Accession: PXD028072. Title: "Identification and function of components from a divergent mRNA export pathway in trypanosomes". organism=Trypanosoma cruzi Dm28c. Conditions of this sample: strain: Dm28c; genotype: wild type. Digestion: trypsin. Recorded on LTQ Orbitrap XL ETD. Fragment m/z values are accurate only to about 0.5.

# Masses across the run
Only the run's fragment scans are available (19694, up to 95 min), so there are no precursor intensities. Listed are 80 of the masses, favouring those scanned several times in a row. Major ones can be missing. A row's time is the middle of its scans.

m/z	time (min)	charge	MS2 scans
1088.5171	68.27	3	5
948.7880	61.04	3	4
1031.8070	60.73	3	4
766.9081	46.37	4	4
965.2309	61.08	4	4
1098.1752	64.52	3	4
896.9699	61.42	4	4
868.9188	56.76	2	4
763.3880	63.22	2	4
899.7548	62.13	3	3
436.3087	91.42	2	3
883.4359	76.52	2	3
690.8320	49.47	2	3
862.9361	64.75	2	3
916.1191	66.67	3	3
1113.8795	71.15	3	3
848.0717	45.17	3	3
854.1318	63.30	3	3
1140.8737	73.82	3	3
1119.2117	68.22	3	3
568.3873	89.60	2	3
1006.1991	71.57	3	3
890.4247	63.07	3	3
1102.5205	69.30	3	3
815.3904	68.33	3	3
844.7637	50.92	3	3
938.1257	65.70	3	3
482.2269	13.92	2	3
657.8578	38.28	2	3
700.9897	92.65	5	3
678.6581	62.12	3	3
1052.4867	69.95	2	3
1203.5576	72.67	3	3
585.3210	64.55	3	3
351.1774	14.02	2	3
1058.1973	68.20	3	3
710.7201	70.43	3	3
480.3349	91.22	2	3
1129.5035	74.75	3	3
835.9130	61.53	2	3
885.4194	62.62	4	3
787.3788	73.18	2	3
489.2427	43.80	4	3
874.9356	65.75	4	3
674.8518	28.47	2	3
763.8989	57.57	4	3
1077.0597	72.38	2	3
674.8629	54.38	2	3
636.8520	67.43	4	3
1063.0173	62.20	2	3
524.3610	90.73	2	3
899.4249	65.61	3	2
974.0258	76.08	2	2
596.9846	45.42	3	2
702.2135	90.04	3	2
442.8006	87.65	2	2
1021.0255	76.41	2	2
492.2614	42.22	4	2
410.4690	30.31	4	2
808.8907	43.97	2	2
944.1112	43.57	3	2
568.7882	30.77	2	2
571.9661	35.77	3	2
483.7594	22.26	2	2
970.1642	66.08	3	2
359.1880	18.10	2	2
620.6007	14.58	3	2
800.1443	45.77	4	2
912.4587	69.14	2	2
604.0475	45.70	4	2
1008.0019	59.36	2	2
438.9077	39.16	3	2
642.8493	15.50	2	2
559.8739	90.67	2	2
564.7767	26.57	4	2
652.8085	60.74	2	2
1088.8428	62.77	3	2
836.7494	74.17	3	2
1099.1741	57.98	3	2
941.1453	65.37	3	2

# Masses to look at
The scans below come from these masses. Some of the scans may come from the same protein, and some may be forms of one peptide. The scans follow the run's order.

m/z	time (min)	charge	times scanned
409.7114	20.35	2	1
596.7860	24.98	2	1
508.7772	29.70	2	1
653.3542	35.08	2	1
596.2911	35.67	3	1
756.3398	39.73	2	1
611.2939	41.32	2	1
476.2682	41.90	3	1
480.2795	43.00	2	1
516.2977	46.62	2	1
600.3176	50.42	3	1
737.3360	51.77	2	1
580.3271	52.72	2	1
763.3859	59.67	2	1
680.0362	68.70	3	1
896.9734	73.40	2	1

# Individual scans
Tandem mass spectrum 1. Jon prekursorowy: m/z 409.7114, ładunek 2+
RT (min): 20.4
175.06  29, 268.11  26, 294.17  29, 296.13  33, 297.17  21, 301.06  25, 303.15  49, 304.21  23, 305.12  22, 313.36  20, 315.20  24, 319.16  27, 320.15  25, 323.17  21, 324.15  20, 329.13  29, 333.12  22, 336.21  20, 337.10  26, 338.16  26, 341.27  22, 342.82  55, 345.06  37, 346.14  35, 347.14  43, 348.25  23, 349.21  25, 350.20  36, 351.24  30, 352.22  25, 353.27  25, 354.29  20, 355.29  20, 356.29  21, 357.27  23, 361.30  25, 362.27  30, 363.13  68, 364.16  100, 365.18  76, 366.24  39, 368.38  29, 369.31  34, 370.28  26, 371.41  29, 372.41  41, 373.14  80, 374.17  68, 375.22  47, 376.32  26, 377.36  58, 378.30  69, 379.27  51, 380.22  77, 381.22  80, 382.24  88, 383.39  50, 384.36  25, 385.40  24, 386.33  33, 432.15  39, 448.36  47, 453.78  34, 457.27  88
Peak annotations:
296.13: b3
349.21: b4-H2O
268.11: a3
ID: HTGASFAK
Posterior probability: 0.30
Other possibilities: none found
From: Dispersed gene family protein 1 (DGF-1) (C4B63_110g48, A0A2V2UUE0), if the peptide is right

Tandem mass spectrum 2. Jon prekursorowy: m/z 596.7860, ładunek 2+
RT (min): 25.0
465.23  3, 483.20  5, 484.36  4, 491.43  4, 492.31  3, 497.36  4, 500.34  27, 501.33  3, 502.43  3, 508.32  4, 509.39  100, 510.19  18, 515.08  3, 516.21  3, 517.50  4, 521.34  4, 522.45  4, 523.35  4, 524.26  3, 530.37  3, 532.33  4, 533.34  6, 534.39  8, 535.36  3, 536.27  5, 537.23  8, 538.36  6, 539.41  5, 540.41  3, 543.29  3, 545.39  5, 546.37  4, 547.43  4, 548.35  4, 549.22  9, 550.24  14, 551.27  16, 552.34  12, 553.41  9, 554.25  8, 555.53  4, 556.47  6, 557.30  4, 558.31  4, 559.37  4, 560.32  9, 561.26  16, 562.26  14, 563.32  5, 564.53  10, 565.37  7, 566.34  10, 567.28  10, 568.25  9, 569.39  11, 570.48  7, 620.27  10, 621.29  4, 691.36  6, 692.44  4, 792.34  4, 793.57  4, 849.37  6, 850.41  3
Peak annotations:
549.22: y5
620.27: y6
691.36: y7
792.34: y8
849.37: y9
509.39: y11++
483.20: b6-H2O
621.29: y6 M+1
692.44: y7 M+1
850.41: y9 M+1
ID: SSPAGTAASEASR isolated at M+1
Posterior probability: 0.99
Other possibilities: none found
From: PCI domain-containing protein (TCDM_05346, V5AZ27)

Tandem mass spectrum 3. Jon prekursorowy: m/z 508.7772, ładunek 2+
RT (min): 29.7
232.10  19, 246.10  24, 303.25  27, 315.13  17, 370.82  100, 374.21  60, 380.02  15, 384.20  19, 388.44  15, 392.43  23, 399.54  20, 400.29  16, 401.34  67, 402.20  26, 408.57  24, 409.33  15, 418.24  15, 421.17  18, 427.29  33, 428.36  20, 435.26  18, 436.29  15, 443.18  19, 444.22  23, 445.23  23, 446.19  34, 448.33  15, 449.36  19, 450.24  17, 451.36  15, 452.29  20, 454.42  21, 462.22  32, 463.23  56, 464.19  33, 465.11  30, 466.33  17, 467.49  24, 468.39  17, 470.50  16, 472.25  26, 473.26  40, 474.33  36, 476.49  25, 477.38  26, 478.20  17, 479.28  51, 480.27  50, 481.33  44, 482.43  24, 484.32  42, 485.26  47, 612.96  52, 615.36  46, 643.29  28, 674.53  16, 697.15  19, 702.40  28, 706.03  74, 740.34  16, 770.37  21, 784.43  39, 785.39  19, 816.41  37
Peak annotations:
232.10: y2
303.25: y3
374.21: y4
615.36: y6
702.40: y7
816.41: y8
452.29: y9++
315.13: b3
402.20: b4
643.29: b6
384.20: b4-H2O
ID: LSNSLQAAGR
Posterior probability: 0.99
Other possibilities: none found
From: PCI domain-containing protein (TCDM_05346, V5AZ27)

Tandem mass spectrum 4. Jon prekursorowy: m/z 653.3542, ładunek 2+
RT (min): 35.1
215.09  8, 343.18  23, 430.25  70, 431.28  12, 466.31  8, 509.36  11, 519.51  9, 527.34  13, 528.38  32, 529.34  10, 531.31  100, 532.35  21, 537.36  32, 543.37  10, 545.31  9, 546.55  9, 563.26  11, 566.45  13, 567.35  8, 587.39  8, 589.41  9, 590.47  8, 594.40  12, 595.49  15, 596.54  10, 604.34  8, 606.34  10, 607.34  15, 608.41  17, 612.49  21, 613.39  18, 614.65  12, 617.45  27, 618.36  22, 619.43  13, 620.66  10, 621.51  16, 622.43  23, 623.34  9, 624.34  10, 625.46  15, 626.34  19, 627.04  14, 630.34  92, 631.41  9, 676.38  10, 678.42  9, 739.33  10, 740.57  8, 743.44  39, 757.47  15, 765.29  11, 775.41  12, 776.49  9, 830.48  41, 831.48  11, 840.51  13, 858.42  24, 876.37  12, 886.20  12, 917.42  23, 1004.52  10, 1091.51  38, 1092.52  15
Peak annotations:
343.18: y3
430.25: y4
531.31: y5
630.34: y6
743.44: y7
830.48: y8
917.42: y9
1004.52: y10
1091.51: y11
215.09: b2
563.26: b6
676.38: b7
775.41: b8
876.37: b9
537.36: y11-H2O++
545.31: b6-H2O
757.47: b8-H2O
858.42: b9-H2O
431.28: y4 M+1
532.35: y5 M+1
631.41: y6 M+1
831.48: y8 M+1
1092.52: y11 M+1
ID: ITSSSSIVTSPAR
Posterior probability: 0.99
Other possibilities: none found
From: a variant or close relative of Dispersed gene family protein 1 (DGF-1) (C4B63_110g48, A0A2V2UUE0)

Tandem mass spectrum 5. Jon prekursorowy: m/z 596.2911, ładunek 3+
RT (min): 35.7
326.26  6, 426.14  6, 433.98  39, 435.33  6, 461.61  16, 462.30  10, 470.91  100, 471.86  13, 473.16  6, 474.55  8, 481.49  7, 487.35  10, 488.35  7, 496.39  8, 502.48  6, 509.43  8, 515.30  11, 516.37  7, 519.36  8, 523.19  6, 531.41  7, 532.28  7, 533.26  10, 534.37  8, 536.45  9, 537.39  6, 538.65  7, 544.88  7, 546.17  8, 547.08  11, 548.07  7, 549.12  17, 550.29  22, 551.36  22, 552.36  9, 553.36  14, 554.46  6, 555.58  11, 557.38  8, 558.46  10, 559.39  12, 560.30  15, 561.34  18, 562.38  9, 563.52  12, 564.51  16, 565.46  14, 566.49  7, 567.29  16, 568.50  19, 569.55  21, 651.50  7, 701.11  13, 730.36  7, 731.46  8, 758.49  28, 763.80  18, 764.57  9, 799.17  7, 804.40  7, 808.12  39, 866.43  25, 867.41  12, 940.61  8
Peak annotations:
567.29: y5
866.43: y8
433.98: y8++
701.11: y13++
758.49: y14++
808.12: y15++
531.41: b6
560.30: b11++
550.29: y5-NH3
426.14: b5-H2O
804.40: b8-H2O
867.41: y8 M+1
ID: ATVDGSQYVPTTPGHEK
Posterior probability: 0.90
Other possibilities: none found
From: Dispersed gene family protein 1 (DGF-1) (C4B63_110g48, A0A2V2UUE0)

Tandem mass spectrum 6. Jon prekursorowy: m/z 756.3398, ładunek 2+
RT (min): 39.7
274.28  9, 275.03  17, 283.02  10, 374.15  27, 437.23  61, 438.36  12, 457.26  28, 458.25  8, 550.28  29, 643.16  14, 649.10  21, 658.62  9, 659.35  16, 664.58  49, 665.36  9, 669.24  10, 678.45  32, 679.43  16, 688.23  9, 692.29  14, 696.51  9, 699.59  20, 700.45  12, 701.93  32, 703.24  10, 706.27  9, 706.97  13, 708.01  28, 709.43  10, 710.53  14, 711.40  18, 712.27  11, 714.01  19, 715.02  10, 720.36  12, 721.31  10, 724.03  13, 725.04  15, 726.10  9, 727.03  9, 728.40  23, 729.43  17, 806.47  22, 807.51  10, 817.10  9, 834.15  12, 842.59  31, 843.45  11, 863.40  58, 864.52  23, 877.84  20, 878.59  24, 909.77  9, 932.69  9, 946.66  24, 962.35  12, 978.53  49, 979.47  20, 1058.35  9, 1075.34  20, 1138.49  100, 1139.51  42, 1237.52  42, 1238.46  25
Peak annotations:
274.28: y2
437.23: y3
550.28: y4
678.45: y5
806.47: y7
863.40: y8
978.53: y9
1138.49: y10
1237.52: y11
275.03: b2
374.15: b3
649.10: b5
706.27: b6
834.15: b8
962.35: b9
1075.34: b10
688.23: b6-H2O
1058.35: b10-NH3
438.36: y3 M+1
679.43: y5 M+1
807.51: y7 M+1
864.52: y8 M+1
979.47: y9 M+1
1139.51: y10 M+1
ID: NC[Carbamidomethyl]VC[Carbamidomethyl]DGGAQIYVR
Posterior probability: 0.85
Other possibilities: NC[Carbamidomethyl]VC[Carbamidomethyl]DGGAQLYVR (prob. 0.15)
The I/L forms fit the peaks equally well.
From: Dispersed gene family protein 1 (DGF-1) (C4B63_110g48, A0A2V2UUE0)

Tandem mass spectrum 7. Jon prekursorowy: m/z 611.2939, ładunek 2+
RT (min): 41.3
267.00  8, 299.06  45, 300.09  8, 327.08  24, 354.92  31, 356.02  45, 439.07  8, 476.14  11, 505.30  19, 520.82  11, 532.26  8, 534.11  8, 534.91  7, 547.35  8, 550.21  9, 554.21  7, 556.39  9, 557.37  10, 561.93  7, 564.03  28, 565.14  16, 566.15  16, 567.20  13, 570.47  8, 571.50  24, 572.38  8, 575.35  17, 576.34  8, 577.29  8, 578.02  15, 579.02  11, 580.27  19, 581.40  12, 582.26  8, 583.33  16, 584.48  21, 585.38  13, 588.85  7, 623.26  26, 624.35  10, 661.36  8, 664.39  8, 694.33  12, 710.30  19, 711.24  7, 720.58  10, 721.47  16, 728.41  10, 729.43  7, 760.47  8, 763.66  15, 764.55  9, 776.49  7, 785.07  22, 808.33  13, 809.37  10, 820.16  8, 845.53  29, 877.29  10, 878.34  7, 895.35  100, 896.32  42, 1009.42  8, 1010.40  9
Peak annotations:
476.14: y4
623.26: y5
694.33: y6
808.33: y7
895.35: y8
327.08: b2
299.06: a2
624.35: y5 M+1
896.32: y8 M+1
ID: YYSNAFETVK
Posterior probability: 0.99
Other possibilities: none found
From: PCI domain-containing protein (TCDM_05346, V5AZ27)

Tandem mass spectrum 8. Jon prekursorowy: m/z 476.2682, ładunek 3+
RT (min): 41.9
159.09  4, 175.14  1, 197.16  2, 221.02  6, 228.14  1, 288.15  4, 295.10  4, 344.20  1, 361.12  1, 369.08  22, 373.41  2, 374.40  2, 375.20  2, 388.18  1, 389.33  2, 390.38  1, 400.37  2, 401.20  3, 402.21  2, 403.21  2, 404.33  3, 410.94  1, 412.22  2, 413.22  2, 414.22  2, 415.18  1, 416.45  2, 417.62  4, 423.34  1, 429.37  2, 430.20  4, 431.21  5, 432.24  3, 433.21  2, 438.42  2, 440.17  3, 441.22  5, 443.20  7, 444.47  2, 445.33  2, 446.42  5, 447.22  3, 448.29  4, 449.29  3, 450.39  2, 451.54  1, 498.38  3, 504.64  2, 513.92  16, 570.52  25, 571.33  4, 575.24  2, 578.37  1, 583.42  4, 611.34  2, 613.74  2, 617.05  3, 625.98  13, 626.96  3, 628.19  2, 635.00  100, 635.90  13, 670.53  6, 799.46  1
Peak annotations:
498.38: y4
513.92: y9++
570.52: y10++
635.00: y11++
670.53: y12++
159.09: b2
288.15: b3
401.20: b4
625.98: y11-H2O++
ID: SAELVQSTLTLHK
Posterior probability: 0.95
Other possibilities: none found
From: Dispersed gene family protein 1 (DGF-1) (C4B63_110g48, A0A2V2UUE0)

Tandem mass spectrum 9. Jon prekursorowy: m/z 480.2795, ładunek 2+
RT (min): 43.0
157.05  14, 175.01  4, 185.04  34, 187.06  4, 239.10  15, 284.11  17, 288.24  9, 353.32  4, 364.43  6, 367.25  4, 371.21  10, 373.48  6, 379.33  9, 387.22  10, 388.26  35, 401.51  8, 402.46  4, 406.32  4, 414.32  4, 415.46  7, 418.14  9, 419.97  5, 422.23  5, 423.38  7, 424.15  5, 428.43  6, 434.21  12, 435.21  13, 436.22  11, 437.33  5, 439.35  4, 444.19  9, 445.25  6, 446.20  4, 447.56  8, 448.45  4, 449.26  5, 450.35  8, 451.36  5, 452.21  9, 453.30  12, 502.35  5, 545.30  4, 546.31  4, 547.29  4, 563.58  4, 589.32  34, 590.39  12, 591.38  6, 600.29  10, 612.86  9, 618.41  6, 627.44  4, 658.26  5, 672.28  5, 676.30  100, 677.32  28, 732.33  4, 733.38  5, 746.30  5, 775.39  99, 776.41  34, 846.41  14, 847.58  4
Peak annotations:
175.01: y1
288.24: y2
387.22: y3
589.32: y5
676.30: y6
775.39: y7
388.26: y7++
846.41: y8
185.04: b2
284.11: b3
371.21: b4
672.28: b7
658.26: y6-H2O
379.33: y7-H2O++
157.05: a2 or y1-H2O
590.39: y5 M+1
677.32: y6 M+1
776.41: y7 M+1
847.58: y8 M+1
ID: LAVSDSVLR
Posterior probability: 0.99
Other possibilities: none found
From: Dispersed gene family protein 1 (DGF-1) (C4B63_110g48, A0A2V2UUE0)

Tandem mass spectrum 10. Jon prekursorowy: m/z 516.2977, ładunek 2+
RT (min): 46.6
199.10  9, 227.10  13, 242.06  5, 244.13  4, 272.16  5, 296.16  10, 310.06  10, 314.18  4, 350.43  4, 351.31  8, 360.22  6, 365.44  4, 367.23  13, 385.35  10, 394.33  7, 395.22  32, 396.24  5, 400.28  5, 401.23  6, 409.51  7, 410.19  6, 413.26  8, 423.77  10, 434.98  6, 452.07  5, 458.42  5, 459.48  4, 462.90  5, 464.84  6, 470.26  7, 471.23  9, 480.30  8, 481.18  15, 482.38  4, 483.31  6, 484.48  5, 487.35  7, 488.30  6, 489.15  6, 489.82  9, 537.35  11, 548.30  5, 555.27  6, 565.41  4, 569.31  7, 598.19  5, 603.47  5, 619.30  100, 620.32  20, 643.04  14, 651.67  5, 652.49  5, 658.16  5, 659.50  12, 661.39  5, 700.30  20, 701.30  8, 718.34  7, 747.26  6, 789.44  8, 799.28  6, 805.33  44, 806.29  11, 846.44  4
Peak annotations:
272.16: y2
619.30: y5
310.06: y5++
718.34: y6
805.33: y7
227.10: b2
314.18: b3
413.26: b4
700.30: y6-H2O
296.16: b3-H2O
395.22: b4-H2O
199.10: a2
396.24: b4-H2O M+1
620.32: y5 M+1
806.29: y7 M+1
ID: LLSVPSYPR
Posterior probability: 0.85
Other possibilities: ILSVPSYPR (prob. 0.15)
The I/L forms fit the peaks equally well.
From: Dispersed gene family protein 1 (DGF-1) (C4B63_110g48, A0A2V2UUE0)

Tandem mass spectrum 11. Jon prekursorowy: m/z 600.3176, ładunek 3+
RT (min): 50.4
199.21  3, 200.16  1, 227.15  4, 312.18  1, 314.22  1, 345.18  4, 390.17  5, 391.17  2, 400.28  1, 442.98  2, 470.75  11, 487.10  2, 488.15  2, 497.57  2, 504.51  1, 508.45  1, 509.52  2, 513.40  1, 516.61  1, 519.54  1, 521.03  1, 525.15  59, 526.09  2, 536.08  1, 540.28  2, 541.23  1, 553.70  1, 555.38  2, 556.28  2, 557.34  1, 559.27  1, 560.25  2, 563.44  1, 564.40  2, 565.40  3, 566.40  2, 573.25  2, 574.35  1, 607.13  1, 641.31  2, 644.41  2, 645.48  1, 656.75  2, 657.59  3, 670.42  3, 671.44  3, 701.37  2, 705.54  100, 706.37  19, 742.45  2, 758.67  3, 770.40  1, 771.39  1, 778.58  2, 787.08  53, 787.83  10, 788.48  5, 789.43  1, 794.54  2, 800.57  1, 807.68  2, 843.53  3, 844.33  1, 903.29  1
Peak annotations:
573.25: y5
670.42: y6
497.57: y8++
705.54: y12++
470.75: y12+++
787.08: y13++
525.15: y13+++
843.53: y14++
227.15: b2
390.17: b3
565.40: b9++
788.48: b7-H2O
199.21: a2
391.17: b3 M+1
789.43: b7-H2O M+1
ID: LLYPVGYWHPAAQQR
Posterior probability: 0.99
Other possibilities: none found
From: Dispersed gene family protein 1 (DGF-1) (C4B63_110g48, A0A2V2UUE0)

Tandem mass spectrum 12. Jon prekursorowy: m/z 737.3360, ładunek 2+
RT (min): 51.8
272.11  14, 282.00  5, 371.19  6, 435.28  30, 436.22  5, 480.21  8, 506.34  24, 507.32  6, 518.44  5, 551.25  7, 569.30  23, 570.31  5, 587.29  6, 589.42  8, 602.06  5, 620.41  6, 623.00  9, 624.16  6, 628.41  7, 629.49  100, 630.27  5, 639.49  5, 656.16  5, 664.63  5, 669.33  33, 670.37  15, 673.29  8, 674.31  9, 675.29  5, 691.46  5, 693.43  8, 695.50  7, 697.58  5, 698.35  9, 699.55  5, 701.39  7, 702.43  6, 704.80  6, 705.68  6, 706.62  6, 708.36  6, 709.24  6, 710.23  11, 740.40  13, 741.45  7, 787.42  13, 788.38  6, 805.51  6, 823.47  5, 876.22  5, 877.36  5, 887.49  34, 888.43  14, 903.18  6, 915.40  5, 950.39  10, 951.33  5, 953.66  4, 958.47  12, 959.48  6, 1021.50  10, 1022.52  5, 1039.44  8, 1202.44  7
Peak annotations:
272.11: y2
435.28: y3
506.34: y4
669.33: y5
740.40: y6
887.49: y7
958.47: y8
629.49: y11++
673.29: y12++
587.29: b6
1039.44: b10
1202.44: b11
569.30: b6-H2O
787.42: b8-H2O
950.39: b9-H2O
1021.50: b10-H2O
436.22: y3 M+1
507.32: y4 M+1
570.31: b6-H2O M+1
670.37: y5 M+1
741.45: y6 M+1
788.38: b8-H2O M+1
888.43: y7 M+1
951.33: b9-H2O M+1
959.48: y8 M+1
1022.52: b10-H2O M+1
ID: ESPSDAFAYAYPR
Posterior probability: 0.99
Other possibilities: none found
From: Dispersed gene family protein 1 (DGF-1) (C4B63_110g48, A0A2V2UUE0)

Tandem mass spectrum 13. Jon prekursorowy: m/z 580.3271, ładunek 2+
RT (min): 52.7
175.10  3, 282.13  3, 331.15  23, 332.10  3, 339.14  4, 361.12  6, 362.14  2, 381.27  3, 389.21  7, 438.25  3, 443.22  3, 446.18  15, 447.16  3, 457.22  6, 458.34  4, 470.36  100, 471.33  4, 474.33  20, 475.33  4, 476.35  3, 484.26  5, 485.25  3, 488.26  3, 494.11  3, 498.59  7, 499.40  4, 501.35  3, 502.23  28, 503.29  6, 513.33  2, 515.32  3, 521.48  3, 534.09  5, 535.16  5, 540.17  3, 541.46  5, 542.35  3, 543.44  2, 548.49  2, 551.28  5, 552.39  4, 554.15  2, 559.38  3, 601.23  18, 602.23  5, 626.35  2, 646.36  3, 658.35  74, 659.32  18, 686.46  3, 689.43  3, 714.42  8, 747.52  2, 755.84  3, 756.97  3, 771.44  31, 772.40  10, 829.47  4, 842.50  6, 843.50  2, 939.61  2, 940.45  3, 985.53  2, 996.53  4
Peak annotations:
175.10: y1
331.15: y3
446.18: y4
559.38: y5
658.35: y6
771.44: y7
842.50: y8
939.61: y9
470.36: y9++
996.53: y10
389.21: b4
502.23: b5
601.23: b6
714.42: b7
829.47: b8
985.53: b10
484.26: b5-H2O
361.12: a4
474.33: a5
447.16: y4 M+1
503.29: b5 M+1
602.23: b6 M+1
659.32: y6 M+1
772.40: y7 M+1
843.50: y8 M+1
ID: YGPALVLDGVR
Posterior probability: 0.99
Other possibilities: none found
From: Dispersed gene family protein 1 (DGF-1) (C4B63_110g48, A0A2V2UUE0)

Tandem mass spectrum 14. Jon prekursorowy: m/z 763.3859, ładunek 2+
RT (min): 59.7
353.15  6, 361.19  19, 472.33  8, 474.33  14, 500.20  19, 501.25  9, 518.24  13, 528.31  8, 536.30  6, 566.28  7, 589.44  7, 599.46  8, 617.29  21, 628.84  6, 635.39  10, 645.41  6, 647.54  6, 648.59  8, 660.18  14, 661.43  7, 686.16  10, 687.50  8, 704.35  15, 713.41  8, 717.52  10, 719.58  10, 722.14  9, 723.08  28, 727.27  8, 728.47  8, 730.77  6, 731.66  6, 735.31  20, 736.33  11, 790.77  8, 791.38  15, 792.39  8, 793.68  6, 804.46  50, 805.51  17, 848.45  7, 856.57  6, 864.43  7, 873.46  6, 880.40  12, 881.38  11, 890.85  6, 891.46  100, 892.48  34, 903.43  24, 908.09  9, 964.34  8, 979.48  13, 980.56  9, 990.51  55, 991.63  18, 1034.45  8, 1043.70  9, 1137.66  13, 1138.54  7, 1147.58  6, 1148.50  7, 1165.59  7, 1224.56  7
Peak annotations:
361.19: y3
474.33: y4
804.46: y7
891.46: y8
990.51: y9
1137.66: y10
536.30: b5
635.39: b6
1165.59: b11
873.46: y8-H2O
518.24: b5-H2O
617.29: b6-H2O
704.35: b7-H2O
848.45: b9-H2O
1034.45: b10-H2O
1147.58: b11-H2O
1148.50: b11-NH3
805.51: y7 M+1
892.48: y8 M+1
991.63: y9 M+1
1138.54: y10 M+1
ID: ETASFVSGSWLSVR
Posterior probability: 0.98
Other possibilities: none found
From: Dispersed gene family protein 1 (DGF-1) (C4B63_110g48, A0A2V2UUE0)

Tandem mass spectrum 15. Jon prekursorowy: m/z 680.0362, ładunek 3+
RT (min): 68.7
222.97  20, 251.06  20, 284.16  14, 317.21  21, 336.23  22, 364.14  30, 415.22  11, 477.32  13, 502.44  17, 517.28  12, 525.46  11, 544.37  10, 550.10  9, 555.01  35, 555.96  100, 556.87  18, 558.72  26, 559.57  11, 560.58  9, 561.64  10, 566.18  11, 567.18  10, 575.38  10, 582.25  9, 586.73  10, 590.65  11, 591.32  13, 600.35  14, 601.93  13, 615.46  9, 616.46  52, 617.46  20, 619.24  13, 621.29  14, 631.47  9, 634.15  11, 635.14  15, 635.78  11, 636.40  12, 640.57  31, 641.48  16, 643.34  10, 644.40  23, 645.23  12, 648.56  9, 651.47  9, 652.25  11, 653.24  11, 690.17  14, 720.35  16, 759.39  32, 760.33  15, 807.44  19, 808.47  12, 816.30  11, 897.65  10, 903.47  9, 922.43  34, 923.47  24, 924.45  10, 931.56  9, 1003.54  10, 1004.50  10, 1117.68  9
Peak annotations:
759.39: y6
922.43: y7
616.46: y10++
336.23: b3
621.29: b6
720.35: b7
807.44: b8
1003.54: b10
502.44: b10++
640.57: b12++
690.17: b13++
631.47: b12-H2O++
760.33: y6 M+1
808.47: b8 M+1
923.47: y7 M+1
ID: HVVLDGVSPVLYVPWMAR
Posterior probability: 0.80
Other possibilities: HVVLDGVSPVIYVPWMAR (prob. 0.05)
The I/L forms fit the peaks equally well.
From: Dispersed gene family protein 1 (DGF-1) (C4B63_110g48, A0A2V2UUE0)

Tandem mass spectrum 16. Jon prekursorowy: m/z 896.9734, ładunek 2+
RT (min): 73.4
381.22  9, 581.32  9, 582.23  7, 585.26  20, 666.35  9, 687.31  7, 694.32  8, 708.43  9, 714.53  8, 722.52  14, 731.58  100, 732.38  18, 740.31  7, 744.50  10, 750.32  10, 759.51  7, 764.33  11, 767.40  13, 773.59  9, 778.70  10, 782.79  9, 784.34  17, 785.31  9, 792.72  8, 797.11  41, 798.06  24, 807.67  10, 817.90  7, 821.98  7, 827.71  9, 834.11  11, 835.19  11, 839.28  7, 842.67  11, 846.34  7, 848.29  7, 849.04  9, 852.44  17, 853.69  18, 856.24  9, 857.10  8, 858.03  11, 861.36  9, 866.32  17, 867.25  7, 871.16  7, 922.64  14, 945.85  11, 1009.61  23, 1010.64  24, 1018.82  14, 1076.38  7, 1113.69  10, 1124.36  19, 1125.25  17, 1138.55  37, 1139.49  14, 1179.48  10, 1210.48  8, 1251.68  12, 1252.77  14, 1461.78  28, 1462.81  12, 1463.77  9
Peak annotations:
381.22: y3
581.32: y5
694.32: y6
922.64: y8
1009.61: y9
1138.55: y10
1251.68: y11
1461.78: y13
731.58: y13++
797.11: y14++
861.36: y15++
784.34: b7
785.31: b7 M+1
1139.49: y10 M+1
1462.81: y13 M+1
ID: AEMPIIESDLLSLAYK
Posterior probability: 0.99
Other possibilities: none found
From: PCI domain-containing protein (TCDM_05346, V5AZ27)

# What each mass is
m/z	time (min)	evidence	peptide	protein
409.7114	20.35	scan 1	HTGASFAK (only a guess)	Dispersed gene family protein 1 (DGF-1) (A0A2V2UUE0), if the peptide is right
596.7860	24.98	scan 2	SSPAGTAASEASR isolated at M+1	PCI domain-containing protein (V5AZ27)
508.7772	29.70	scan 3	LSNSLQAAGR	PCI domain-containing protein (V5AZ27)
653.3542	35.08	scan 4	ITSSSSIVTSPAR	a variant or close relative of Dispersed gene family protein 1 (DGF-1) (A0A2V2UUE0)
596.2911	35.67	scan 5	ATVDGSQYVPTTPGHEK	Dispersed gene family protein 1 (DGF-1) (A0A2V2UUE0)
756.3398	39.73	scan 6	NC[Carbamidomethyl]VC[Carbamidomethyl]DGGAQIYVR	Dispersed gene family protein 1 (DGF-1) (A0A2V2UUE0)
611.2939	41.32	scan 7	YYSNAFETVK	PCI domain-containing protein (V5AZ27)
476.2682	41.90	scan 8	SAELVQSTLTLHK	Dispersed gene family protein 1 (DGF-1) (A0A2V2UUE0)
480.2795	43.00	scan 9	LAVSDSVLR	Dispersed gene family protein 1 (DGF-1) (A0A2V2UUE0)
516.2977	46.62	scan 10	LLSVPSYPR	Dispersed gene family protein 1 (DGF-1) (A0A2V2UUE0)
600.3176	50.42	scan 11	LLYPVGYWHPAAQQR	Dispersed gene family protein 1 (DGF-1) (A0A2V2UUE0)
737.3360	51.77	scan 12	ESPSDAFAYAYPR	Dispersed gene family protein 1 (DGF-1) (A0A2V2UUE0)
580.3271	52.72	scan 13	YGPALVLDGVR	Dispersed gene family protein 1 (DGF-1) (A0A2V2UUE0)
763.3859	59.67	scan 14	ETASFVSGSWLSVR	Dispersed gene family protein 1 (DGF-1) (A0A2V2UUE0)
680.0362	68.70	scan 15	HVVLDGVSPVLYVPWMAR (I or L uncertain)	Dispersed gene family protein 1 (DGF-1) (A0A2V2UUE0)
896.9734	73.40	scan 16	AEMPIIESDLLSLAYK	PCI domain-containing protein (V5AZ27)

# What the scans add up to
- Scans 2, 3, 7 and 16: 4 peptides of PCI domain-containing protein (TCDM_05346, V5AZ27). These scans cover residues 12-21, 136-148, 190-199 and 204-219 of its 402 residues.
- Scans 4, 5, 6, 8, 9, 10, 11, 12, 13, 14 and 15: 11 peptides of Dispersed gene family protein 1 (DGF-1) (C4B63_110g48, A0A2V2UUE0) or of its close relatives. Scan 1 may belong here too.